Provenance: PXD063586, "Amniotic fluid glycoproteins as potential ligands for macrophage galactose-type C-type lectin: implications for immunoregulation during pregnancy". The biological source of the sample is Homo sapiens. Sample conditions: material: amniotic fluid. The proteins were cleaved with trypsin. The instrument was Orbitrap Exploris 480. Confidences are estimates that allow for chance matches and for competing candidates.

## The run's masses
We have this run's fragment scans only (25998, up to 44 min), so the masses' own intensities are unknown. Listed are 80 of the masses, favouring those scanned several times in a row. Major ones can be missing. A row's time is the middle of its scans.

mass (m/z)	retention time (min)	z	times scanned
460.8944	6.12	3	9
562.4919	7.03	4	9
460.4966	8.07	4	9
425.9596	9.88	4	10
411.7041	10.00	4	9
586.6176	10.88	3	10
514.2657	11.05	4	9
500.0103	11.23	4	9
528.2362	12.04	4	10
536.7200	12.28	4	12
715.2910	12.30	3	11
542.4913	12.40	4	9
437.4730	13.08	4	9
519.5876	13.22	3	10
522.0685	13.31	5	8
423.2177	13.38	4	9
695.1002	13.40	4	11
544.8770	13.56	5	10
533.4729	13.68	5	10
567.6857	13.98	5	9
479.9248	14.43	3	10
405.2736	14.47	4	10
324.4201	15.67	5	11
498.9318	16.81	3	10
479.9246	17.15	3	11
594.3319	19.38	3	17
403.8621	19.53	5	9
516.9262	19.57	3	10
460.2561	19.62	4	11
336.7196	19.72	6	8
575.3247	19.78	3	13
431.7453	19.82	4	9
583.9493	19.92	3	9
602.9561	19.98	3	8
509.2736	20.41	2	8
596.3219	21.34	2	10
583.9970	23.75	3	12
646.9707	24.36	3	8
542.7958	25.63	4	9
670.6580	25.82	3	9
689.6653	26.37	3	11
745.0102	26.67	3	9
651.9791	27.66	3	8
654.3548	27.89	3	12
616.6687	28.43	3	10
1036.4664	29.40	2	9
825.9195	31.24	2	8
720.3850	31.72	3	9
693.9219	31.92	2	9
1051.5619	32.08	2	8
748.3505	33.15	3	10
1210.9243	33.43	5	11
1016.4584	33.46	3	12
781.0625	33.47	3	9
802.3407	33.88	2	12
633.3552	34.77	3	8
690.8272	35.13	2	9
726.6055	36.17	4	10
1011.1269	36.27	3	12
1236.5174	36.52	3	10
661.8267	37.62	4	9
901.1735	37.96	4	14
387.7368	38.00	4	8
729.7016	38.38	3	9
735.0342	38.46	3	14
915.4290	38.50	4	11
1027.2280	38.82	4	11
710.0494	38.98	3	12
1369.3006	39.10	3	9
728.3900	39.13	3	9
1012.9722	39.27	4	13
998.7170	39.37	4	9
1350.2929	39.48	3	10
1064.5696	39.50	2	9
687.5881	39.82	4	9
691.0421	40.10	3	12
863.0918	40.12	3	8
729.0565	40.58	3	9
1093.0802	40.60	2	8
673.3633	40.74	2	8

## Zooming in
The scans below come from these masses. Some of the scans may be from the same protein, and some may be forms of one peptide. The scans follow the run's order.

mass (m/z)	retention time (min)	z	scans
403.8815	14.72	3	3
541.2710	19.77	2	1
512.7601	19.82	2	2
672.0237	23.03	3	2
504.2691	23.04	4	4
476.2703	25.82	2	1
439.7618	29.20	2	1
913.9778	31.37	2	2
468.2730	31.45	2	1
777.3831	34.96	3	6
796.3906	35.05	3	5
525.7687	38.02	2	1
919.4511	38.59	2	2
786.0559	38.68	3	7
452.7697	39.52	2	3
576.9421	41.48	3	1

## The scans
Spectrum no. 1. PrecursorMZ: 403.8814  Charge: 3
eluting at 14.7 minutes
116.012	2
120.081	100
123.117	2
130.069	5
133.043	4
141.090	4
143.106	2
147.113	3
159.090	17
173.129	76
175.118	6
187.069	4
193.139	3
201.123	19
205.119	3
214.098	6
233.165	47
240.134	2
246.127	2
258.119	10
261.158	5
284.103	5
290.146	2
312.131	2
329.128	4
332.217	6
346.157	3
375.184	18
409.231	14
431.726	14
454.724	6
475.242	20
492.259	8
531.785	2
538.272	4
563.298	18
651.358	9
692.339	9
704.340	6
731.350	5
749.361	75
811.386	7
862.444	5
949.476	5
Call: FISLGEAC(cam)K(cam)K (90%)
Annotation: imm(F) = 120.081, int(IS-CO) = 173.129, y6 = 749.361, a2 = 233.165, y8++ = 475.242, int(IS) = 201.123, y6++ = 375.184, y4 = 563.298, y7++ = 431.726, y5 = 692.339, y3 = 492.259, b2 = 261.158, y7 = 862.444, y6-H2O = 731.350, y8 = 949.476, imm(C(cam)) = 133.043, int(C(cam)K(cam)) = 346.157, y1 = 147.113, y9++ = 531.785

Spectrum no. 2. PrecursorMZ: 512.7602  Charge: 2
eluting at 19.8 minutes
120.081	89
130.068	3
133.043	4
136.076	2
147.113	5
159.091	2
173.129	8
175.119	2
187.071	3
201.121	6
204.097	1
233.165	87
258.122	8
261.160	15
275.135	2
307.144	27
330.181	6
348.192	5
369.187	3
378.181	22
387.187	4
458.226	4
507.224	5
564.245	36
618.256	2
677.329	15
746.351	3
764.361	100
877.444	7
Relative to scan 1, this peptide measures about 185.12 Da lighter. Shared peaks include that scan's b2 and y1. Moved by the same mass: scan 1's y3 to 307.144 (y2 here), y4 to 378.181 (y3 here), y5 to 507.224 (y4 here), y6 to 564.245 (y5 here), y7 to 677.329 (y6 here).
Call: FISLGEAC(cam)K (99%)
Annotation: y7 = 764.361, imm(F) = 120.081, a2 = 233.165, y5 = 564.245, y2 = 307.144, y3 = 378.181, y6 = 677.329, b2 = 261.160, y8 = 877.444, b3-H2O = 330.181, y4 = 507.224, y1 = 147.113, b3 = 348.192, imm(C(cam)) = 133.043, int(SLGE) = 387.187, int(GE) = 187.071, y7-H2O = 746.351

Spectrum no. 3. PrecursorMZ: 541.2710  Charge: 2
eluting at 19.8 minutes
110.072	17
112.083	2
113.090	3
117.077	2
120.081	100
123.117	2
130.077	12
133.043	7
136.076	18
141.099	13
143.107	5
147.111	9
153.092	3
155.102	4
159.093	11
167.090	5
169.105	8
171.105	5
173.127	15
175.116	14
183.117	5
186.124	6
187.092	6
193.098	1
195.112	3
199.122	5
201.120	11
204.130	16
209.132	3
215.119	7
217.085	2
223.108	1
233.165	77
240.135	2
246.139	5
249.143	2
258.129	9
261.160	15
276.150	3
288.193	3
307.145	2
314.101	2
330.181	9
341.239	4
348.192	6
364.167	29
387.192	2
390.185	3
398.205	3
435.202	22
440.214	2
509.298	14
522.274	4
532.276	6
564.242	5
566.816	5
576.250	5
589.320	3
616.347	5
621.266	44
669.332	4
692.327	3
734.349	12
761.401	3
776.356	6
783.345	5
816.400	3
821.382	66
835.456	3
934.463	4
Relative to scan 2, this peptide measures about 57.02 Da heavier. The peaks in common include that scan's b2 and b3. Moved by the same mass: scan 2's y2 to 364.167, y3 to 435.202, y4 to 564.242, y5 to 621.266, y6 to 734.349.
Call: FISLGEAC(cam)K(cam) (75%); alternatively none of these (25%)
Annotation: imm(F) = 120.081, a2 = 233.165, y7 = 821.382, y5 = 621.266, y2 = 364.167, y3 = 435.202, b2 = 261.160, y6 = 734.349, b3-H2O = 330.181, imm(C(cam)) = 133.043, y1-H2O = 186.124, b3 = 348.192, y4 = 564.242, y8 = 934.463

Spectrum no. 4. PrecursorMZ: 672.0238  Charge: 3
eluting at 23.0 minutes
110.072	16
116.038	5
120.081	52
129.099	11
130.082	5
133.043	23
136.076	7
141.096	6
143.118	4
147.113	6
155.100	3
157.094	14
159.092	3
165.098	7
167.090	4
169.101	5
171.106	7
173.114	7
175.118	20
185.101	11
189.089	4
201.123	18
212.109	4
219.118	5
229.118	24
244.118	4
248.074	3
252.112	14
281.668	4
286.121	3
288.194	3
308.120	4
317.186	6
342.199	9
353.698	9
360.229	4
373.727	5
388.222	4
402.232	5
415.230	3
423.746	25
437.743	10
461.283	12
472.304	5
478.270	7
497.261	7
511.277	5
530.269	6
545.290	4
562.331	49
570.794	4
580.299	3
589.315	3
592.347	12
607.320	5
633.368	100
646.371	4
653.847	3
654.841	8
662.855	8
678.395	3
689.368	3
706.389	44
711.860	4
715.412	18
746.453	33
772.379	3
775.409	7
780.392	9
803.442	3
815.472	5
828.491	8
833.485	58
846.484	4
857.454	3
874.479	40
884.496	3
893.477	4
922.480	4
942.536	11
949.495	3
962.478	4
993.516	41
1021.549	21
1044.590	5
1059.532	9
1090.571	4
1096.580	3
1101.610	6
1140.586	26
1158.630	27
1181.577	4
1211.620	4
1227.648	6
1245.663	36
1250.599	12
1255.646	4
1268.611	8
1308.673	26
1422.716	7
Call: VELLHNPAFC(cam)SLATTK(cam)R (75%); alternatively none of these (25%)
Annotation: y5 = 633.368, y7 = 833.485, imm(F) = 120.081, y4 = 562.331, b6 = 706.389, y8 = 993.516, b8 = 874.479, y6 = 746.453, y9 = 1140.586, y11 = 1308.673, b2 = 229.118, imm(C(cam)) = 133.043, b9 = 1021.549, y1 = 175.118, a2 = 201.123, imm(H) = 110.072, b5 = 592.347, y3 = 461.283, b11-H2O = 1250.599, b8++ = 437.743, b6++ = 353.698, y13++ = 780.392, b3 = 342.199, b11 = 1268.611, y11++ = 654.841, y12 = 1422.716, y8++ = 497.261, y5++ = 317.186, y7-H2O = 815.472, b9++ = 511.277, y6++ = 373.727, y12++ = 711.860, y15++ = 893.477, y10 = 1211.620, b10 = 1181.577, y4++ = 281.668, y9++ = 570.794, int(TTK(cam)) = 388.222, a8 = 846.484, b7 = 803.442, b6-NH3 = 689.368, a6 = 678.395, b8-NH3 = 857.454

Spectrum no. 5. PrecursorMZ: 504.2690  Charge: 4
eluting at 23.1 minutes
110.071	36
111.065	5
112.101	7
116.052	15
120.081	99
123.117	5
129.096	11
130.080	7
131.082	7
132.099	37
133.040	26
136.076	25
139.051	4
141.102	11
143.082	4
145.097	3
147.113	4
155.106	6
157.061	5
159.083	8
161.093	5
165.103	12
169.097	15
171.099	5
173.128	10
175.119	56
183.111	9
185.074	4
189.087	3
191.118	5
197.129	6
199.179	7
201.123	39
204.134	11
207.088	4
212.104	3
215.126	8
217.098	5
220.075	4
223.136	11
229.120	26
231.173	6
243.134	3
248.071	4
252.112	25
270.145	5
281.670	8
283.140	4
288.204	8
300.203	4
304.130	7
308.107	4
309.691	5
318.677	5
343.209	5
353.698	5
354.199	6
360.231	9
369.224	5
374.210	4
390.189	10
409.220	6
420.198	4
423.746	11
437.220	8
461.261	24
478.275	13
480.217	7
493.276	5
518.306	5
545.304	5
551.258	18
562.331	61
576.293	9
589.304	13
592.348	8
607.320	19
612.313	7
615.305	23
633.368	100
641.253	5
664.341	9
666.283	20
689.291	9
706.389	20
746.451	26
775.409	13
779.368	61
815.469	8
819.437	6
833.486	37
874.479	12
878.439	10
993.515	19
Call: VELLHNPAFC(cam)SLATTK(cam)R (75%); alternatively none of these (25%)
Annotation: y5 = 633.368, imm(F) = 120.081, y4 = 562.331, y1 = 175.119, a2 = 201.123, y7 = 833.486, imm(H) = 110.071, b2 = 229.120, y6 = 746.451, int(HN) = 252.112, b6 = 706.389, y8 = 993.515, int(PA) = 169.097, int(LLHN) = 478.275, b8 = 874.479, int(PA-CO) = 141.102, y7-H2O = 815.469, b5 = 592.348, y4++ = 281.670, int(ELLH) = 493.276, y2-NH3 = 343.209, y4-NH3 = 545.304, b6++ = 353.698, int(HNPA) = 420.198, int(FC(cam)) = 308.107, int(NPA) = 283.140, int(C(cam)S) = 248.071, int(C(cam)S-CO) = 220.075, int(EL) = 243.134, int(NP) = 212.104

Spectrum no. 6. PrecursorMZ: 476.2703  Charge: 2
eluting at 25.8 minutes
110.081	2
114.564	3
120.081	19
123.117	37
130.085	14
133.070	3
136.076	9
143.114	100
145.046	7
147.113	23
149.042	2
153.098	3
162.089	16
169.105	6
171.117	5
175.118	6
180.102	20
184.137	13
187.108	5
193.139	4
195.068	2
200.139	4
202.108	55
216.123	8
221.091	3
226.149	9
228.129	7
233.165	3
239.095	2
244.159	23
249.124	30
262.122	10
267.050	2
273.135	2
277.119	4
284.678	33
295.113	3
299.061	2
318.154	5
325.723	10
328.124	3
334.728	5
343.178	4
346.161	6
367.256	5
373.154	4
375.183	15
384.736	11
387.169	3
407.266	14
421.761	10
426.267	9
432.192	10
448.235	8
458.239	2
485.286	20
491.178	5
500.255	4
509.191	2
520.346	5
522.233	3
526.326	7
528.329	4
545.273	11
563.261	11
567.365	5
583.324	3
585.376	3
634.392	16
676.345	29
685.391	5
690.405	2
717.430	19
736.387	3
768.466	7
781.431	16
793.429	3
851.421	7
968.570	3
Call: (cam)-LM(ox)NIFLK (90%)
Annotation: y1 = 147.113, imm(F) = 120.081, y6-CH4SO = 717.430, y5 = 634.392, y6 = 781.431, y1-NH3 = 130.085, y3 = 407.266, b4 = 545.273, b3 = 432.192, b2 = 318.154, y4 = 520.346

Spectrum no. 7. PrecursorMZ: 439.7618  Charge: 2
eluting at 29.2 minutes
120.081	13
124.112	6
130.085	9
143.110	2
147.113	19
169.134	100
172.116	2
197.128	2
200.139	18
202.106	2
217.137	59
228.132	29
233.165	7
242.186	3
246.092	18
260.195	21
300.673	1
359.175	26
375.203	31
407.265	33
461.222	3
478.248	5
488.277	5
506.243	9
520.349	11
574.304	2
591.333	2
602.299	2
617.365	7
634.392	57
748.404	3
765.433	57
Compared with scan 6, this peptide measures about 73.02 Da lighter. Recurring here: that scan's y1, y3, y4 and y5. Shifted by that mass: that scan's b3 to 359.175.
Call: LMNIFLK (99%)
Annotation: a2 = 217.137, y5 = 634.392, y6 = 765.433, y3 = 407.265, int(NIF) = 375.203, int(NI) = 228.132, b3 = 359.175, y2 = 260.195, y1 = 147.113, int(MN) = 246.092, int(NI-CO) = 200.139, imm(F) = 120.081, y4 = 520.349, int(MNIF) = 506.243, y1-NH3 = 130.085, y5-NH3 = 617.365, y6-NH3 = 748.404, y2-H2O = 242.186, b5-NH3 = 602.299

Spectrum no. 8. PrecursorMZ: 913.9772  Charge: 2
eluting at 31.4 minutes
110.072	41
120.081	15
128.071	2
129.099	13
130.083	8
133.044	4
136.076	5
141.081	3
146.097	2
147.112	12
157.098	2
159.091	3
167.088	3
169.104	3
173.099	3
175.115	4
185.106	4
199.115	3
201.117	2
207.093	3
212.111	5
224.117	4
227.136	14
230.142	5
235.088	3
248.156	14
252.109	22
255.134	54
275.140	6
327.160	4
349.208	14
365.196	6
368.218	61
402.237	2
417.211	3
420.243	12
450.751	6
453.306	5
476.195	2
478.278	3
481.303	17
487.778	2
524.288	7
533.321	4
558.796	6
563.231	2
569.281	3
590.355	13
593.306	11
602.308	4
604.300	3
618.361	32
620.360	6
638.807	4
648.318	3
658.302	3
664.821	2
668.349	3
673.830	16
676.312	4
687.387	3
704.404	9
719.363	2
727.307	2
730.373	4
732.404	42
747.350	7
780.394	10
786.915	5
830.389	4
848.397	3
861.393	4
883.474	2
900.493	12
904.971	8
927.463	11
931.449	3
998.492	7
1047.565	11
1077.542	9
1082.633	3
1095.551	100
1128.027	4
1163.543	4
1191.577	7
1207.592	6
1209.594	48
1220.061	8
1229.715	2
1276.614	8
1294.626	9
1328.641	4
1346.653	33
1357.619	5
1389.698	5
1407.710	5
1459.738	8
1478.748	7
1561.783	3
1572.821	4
Call: (+26)-VELLHNPAFC(cam)SLATTK (85%); alternatively none of these (15%)
Annotation: y10 = 1095.551, b3 = 368.218, b2 = 255.134, y11 = 1209.594, b6 = 732.404, imm(H) = 110.072, y12 = 1346.653, b5 = 618.361, int(HN) = 252.109, b4 = 481.303, y12++ = 673.830, imm(F) = 120.081, a2 = 227.136, y3 = 349.208, y1 = 147.112, y4 = 420.243, b8 = 900.493, b9 = 1047.565, y8 = 927.463, y7 = 780.394, b11 = 1294.626, y10-H2O = 1077.542, b11-H2O = 1276.614, precursor-H2O++ = 904.971, y13 = 1459.738, y11-H2O = 1191.577, y9 = 998.492, b13 = 1478.748, b9++ = 524.288, b8++ = 450.751, y6 = 620.360, int(LHN) = 365.196, b10 = 1207.592, b12-H2O = 1389.698, y14++ = 786.915, a4 = 453.306, b12 = 1407.710, y13++ = 730.373, y12-H2O = 1328.641, imm(C(cam)) = 133.044, int(HN-CO) = 224.117, int(PAFC(cam)SL) = 676.312, y14 = 1572.821, b11-H2O++ = 638.807, b10++ = 604.300, int(LLHN) = 478.278, b14-H2O = 1561.783, b8-NH3 = 883.474, y4-H2O = 402.237, int(PAFC(cam)) = 476.195, int(PAFC(cam)S) = 563.231, y12-H2O++ = 664.821

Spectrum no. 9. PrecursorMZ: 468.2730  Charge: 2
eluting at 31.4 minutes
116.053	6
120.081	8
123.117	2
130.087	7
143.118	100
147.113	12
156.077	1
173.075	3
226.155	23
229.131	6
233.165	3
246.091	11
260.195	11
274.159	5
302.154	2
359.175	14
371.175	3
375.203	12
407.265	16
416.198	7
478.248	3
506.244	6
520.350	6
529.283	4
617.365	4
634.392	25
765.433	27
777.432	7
Compared with scan 7, the neutral mass is about 57.02 Da heavier. Recurring here: scan 7's y1, y2, y3, y4, y5 and y6. Moved by the same mass: that scan's b3 to 416.198.
Call: (cam)-LMNIFLK (85%); alternatively none of these (15%)
Annotation: a1 = 143.118, y6 = 765.433, y5 = 634.392, y3 = 407.265, int(MNI) = 359.175, y1 = 147.113, int(NIF) = 375.203, y2 = 260.195, int(MN) = 246.091, imm(F) = 120.081, y1-NH3 = 130.087, b3 = 416.198, y4 = 520.350, int(MNIF) = 506.244, a2 = 274.159, b4 = 529.283, y5-NH3 = 617.365, b2 = 302.154

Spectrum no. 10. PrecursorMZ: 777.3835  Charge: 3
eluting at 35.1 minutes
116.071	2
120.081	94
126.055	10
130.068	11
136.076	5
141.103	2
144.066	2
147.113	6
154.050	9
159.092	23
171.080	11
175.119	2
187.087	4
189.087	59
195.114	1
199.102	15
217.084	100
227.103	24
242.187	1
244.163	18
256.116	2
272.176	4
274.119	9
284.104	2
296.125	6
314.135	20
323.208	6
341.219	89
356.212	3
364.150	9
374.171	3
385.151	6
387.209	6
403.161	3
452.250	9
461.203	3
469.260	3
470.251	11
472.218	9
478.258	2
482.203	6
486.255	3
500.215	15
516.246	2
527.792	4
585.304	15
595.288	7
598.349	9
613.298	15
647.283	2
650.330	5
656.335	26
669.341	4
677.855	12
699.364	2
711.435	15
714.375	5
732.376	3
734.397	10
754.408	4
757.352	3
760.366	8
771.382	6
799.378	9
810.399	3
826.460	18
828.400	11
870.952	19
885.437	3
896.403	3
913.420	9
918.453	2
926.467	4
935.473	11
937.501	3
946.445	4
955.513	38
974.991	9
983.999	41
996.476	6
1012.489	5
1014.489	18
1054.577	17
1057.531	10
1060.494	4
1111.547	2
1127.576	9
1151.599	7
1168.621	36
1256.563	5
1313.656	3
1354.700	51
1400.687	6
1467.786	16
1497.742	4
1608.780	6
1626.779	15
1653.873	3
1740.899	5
Call: SEFPESWLWNVEDLKEPPK (99%)
Annotation: b2 = 217.084, imm(F) = 120.081, y3 = 341.219, a2 = 189.087, y11 = 1354.700, y16++ = 983.999, y8 = 955.513, y10 = 1168.621, y16+++ = 656.335, int(PE) = 227.103, imm(W) = 159.092, int(PES) = 314.135, y14++ = 870.952, y2 = 244.163, y7 = 826.460, y9 = 1054.577, y12 = 1467.786, int(PESW) = 500.215, int(PESWL) = 613.298, y6 = 711.435, y11++ = 677.855, y15++ = 935.473, y12++ = 734.397, y17++ = 1057.531, int(PESWLW) = 799.378, b3 = 364.150, int(SW) = 274.119, y5 = 598.349, y4-H2O = 452.250, y16-H2O++ = 974.991, y10-NH3 = 1151.599, y3-H2O = 323.208, int(PES-H2O) = 296.125, int(ESW-H2O) = 385.151, precursor-H2O+++ = 771.382, y1 = 147.113, y14 = 1740.899, y9++ = 527.792, y15-H2O++ = 926.467, y11-NH3++ = 669.341, b4 = 461.203, y13 = 1653.873, int(EDLK) = 486.255, int(EFP) = 374.171, int(ESW) = 403.161, y8-H2O = 937.501, y8++ = 478.258, int(ESWL) = 516.246, int(PP) = 195.114, int(LK) = 242.187

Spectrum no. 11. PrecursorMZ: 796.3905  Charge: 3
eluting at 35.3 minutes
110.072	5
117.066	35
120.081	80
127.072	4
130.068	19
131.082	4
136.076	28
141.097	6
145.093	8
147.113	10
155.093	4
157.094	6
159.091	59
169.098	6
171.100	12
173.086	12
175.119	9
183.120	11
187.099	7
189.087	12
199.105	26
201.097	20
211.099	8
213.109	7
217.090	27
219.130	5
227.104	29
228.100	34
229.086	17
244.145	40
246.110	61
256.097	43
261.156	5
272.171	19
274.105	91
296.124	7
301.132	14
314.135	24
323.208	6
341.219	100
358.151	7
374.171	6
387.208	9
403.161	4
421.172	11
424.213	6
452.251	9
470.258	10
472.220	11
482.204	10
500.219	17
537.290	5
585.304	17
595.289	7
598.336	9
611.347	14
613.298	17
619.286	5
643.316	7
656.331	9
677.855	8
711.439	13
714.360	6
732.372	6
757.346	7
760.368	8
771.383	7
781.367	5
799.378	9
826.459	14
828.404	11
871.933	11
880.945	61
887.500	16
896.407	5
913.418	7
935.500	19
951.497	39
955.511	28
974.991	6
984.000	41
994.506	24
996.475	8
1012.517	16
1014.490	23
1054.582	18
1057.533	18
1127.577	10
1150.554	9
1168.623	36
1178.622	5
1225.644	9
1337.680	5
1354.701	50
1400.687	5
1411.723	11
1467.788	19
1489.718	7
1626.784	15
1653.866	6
Call: SE(cam)FPESWLWNVEDLKEPPK (40%); alternatively (cam)-SEFPESWLWNVEDLKEPPK (35%); alternatively none of these (25%)
Annotation for the leading candidate: y3 = 341.219, b2 = 274.105, imm(F) = 120.081, a2 = 246.110, imm(W) = 159.091, y11 = 1354.701, y16++ = 984.000, y10 = 1168.623, int(PE) = 227.104, y8 = 955.511, int(PES) = 314.135, y12 = 1467.788, y9 = 1054.582, y17++ = 1057.533, int(PESWL) = 613.298, b4-H2O = 500.219, int(WN) = 301.132, y6 = 711.439, b3 = 421.172, y1 = 147.113, y4 = 470.258, int(PESWLW) = 799.378, y4-H2O = 452.251, y16+++ = 656.331, y11++ = 677.855, int(PES-H2O) = 296.124, y3-H2O = 323.208, y16-H2O++ = 974.991, y13 = 1653.866, int(FPE) = 374.171, y11-NH3 = 1337.680, b3-H2O = 403.161

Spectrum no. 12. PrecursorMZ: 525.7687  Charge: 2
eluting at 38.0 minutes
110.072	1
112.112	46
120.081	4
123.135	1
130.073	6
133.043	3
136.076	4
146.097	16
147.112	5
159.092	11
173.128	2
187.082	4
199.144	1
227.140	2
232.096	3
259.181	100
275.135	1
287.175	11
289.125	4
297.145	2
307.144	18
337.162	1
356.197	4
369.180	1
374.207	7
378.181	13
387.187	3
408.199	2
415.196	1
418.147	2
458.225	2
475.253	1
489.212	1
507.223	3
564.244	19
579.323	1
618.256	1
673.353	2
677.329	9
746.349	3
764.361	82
Against scan 2, the neutral mass is about 26.02 Da heavier. Shared peaks include that scan's y1, y2, y3, y4, y5, y6 and y7. Moved by the same mass: scan 2's b2 to 287.175, b3 to 374.207.
Call: (+26)-FISLGEAC(cam)K (85%); alternatively none of these (15%)
Annotation: a2 = 259.181, y7 = 764.361, y5 = 564.244, y2 = 307.144, a1 = 146.097, y3 = 378.181, b2 = 287.175, y6 = 677.329, b3 = 374.207, y1 = 147.112, imm(F) = 120.081, b3-H2O = 356.197, y4 = 507.223, int(SLGE) = 387.187, y7-H2O = 746.349, imm(C(cam)) = 133.043, b6 = 673.353, y4-H2O = 489.212

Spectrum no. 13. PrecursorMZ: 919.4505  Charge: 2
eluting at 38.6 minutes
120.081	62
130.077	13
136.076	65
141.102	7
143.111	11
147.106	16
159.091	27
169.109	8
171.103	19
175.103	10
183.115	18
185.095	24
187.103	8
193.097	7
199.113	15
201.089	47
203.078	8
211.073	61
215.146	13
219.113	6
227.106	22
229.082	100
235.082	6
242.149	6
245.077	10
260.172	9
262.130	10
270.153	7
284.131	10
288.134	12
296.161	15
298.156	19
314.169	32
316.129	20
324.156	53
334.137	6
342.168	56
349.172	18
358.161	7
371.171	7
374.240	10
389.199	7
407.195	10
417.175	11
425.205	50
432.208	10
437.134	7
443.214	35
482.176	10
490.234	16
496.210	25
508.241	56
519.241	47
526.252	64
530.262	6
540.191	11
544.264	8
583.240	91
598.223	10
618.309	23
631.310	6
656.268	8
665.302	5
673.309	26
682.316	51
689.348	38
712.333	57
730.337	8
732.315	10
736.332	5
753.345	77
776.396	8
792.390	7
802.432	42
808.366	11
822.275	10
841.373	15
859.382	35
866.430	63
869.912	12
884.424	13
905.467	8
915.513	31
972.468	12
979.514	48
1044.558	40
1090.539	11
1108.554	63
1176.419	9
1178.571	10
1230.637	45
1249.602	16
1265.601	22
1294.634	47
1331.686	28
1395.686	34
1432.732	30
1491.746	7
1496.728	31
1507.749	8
Call: (+26)-DSITTWEILAVSM(ox)SDK (85%); alternatively none of these (15%)
Annotation: b2 = 229.082, y5 = 583.240, y7 = 753.345, b5-H2O = 526.252, y8 = 866.430, y10 = 1108.554, b2-H2O = 211.073, b6-H2O = 712.333, b3 = 342.168, b3-H2O = 324.156, y6 = 682.316, b4-H2O = 425.205, y9 = 979.514, y5-CH4SO = 519.241, y11 = 1294.634, a2 = 201.089, y11-CH4SO = 1230.637, y8-CH4SO = 802.432, y10-CH4SO = 1044.558, y12-H2O++ = 689.348, b7 = 859.382, b4 = 443.214, y12 = 1395.686, a3 = 314.169, y13 = 1496.728, y9-CH4SO = 915.513, y13-CH4SO = 1432.732, y12-CH4SO = 1331.686, imm(W) = 159.091, y4 = 496.210, y6-CH4SO = 618.309, int(WE) = 316.129, y3 = 349.172, b7-H2O = 841.373, b8 = 972.468, int(TW) = 288.134, int(TWE) = 417.175, y10-H2O = 1090.539, y4-CH4SO = 432.208, b5 = 544.264, b6 = 730.337, int(SM(ox)SD) = 437.134, int(TWEI) = 530.262

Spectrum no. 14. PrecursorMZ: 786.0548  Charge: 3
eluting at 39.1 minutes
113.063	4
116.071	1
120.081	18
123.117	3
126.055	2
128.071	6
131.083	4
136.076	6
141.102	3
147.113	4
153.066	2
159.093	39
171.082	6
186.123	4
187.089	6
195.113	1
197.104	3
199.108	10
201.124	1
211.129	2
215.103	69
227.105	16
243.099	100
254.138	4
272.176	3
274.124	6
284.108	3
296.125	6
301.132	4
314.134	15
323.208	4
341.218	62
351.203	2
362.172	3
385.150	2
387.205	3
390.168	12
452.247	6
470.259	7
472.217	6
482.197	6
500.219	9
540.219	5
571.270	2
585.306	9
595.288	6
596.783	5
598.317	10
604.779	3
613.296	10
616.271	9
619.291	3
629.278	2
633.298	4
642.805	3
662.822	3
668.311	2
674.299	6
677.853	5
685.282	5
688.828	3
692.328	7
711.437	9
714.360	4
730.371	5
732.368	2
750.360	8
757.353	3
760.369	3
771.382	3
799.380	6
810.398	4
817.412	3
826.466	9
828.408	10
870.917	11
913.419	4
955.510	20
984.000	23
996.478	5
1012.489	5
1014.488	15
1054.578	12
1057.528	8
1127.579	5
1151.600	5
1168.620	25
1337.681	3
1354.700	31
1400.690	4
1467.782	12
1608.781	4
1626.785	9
Compared with scan 10, the neutral mass is about 26.01 Da heavier. The peaks in common include scan 10's y8, y9, y10, y11, y11++, y12, y16++ and y17++. Moved by the same mass: scan 10's b2 to 243.099, b3 to 390.168.
Call: (+26)-SEFPESWLWNVEDLKEPPK (80%); alternatively none of these (20%)
Annotation: b2 = 243.099, a2 = 215.103, y3 = 341.218, imm(W) = 159.093, y11 = 1354.700, y10 = 1168.620, y16++ = 984.000, y8 = 955.510, imm(F) = 120.081, int(PES) = 314.134, b3 = 390.168, y9 = 1054.578, y12 = 1467.782, int(PESWL) = 613.296, y7 = 826.466, y6 = 711.437, y17++ = 1057.528, y4 = 470.259, int(PES-H2O) = 296.125, int(PESWLW) = 799.380, y4-H2O = 452.247, b6-H2O = 685.282, y11++ = 677.853, y10-NH3 = 1151.600, y3-H2O = 323.208, y1 = 147.113, int(SWL) = 387.205, y11-NH3 = 1337.681, a3 = 362.172, int(PP) = 195.113

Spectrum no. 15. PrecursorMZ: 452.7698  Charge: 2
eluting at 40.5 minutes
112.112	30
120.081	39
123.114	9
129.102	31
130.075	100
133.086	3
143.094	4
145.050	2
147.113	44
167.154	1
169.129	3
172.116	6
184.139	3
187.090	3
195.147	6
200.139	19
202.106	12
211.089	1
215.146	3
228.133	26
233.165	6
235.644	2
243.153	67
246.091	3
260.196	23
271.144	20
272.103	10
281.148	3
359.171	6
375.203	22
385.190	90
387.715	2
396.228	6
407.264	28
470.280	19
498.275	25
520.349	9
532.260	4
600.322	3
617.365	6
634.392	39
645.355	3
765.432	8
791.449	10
Against scan 7, this peptide measures about 26.02 Da heavier. Shared peaks include scan 7's y1, y2, y3, y4, y5 and y6. Shifted by that mass: scan 7's b3 to 385.190.
Call: (+26)-LMNIFLK (85%); alternatively none of these (15%)
Annotation: b3 = 385.190, a2 = 243.153, y1 = 147.113, imm(F) = 120.081, y5 = 634.392, y1-H2O = 129.102, a1 = 112.112, y3 = 407.264, int(NI) = 228.133, b4 = 498.275, y2 = 260.196, int(NIF) = 375.203, int(NI-CO) = 200.139, a4 = 470.280, y4 = 520.349, y6 = 765.432, y5-NH3 = 617.365, int(MN) = 246.091

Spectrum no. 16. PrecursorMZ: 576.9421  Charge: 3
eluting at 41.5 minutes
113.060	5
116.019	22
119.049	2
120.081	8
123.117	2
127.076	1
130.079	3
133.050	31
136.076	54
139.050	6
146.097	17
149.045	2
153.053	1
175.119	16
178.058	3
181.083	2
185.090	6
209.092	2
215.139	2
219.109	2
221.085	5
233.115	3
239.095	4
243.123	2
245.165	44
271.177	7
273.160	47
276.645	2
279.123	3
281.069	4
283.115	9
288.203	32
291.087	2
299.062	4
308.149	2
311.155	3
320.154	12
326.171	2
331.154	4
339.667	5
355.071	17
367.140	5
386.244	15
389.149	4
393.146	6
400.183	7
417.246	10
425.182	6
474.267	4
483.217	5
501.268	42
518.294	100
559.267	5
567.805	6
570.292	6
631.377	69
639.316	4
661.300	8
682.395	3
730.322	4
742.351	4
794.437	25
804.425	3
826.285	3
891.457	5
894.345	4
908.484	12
Call: (+26)-VFLDC(cam)C(cam)NYITELR (90%)
Annotation: y4 = 518.294, y5 = 631.377, imm(Y) = 136.076, b2 = 273.160, a2 = 245.165, b4 = 501.268, y2 = 288.203, y6 = 794.437, y1 = 175.119, b3 = 386.244, y7 = 908.484, y3 = 417.246, b5 = 661.300, imm(F) = 120.081, y2-NH3 = 271.177, y7-NH3 = 891.457, int(LDC(cam)) = 389.149, int(IT) = 215.139

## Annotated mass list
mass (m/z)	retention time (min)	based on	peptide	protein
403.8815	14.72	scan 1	FISLGEAC(cam)K(cam)K	C3
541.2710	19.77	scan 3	FISLGEAC(cam)K(cam) (uncertain)	C3, if the peptide is right
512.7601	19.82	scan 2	FISLGEAC(cam)K	C3
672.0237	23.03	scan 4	VELLHNPAFC(cam)SLATTK(cam)R (uncertain)	C3, if the peptide is right
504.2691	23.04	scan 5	VELLHNPAFC(cam)SLATTK(cam)R (uncertain)	C3, if the peptide is right
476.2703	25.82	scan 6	(cam)-LM(ox)NIFLK	C3
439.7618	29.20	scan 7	LMNIFLK	C3
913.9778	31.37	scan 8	(+26)-VELLHNPAFC(cam)SLATTK	C3
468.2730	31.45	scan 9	(cam)-LMNIFLK	C3
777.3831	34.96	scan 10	SEFPESWLWNVEDLKEPPK	C3
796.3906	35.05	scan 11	SE(cam)FPESWLWNVEDLKEPPK (only a guess)	C3, if the peptide is right
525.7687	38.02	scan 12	(+26)-FISLGEAC(cam)K	C3
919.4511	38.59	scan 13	(+26)-DSITTWEILAVSM(ox)SDK	C3
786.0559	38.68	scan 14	(+26)-SEFPESWLWNVEDLKEPPK (uncertain)	C3, if the peptide is right
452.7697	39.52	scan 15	(+26)-LMNIFLK	C3
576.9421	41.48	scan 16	(+26)-VFLDC(cam)C(cam)NYITELR	C3

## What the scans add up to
- Scans 1, 2, 6, 7, 8, 9, 10, 12, 13, 15 and 16: 7 peptides of Complement C3 (C3, P01024). These scans cover residues 713-735, 765-783, 790-812 and 864-879 of its 1663 residues. Scans 3, 4, 5, 11 and 14 may belong here too.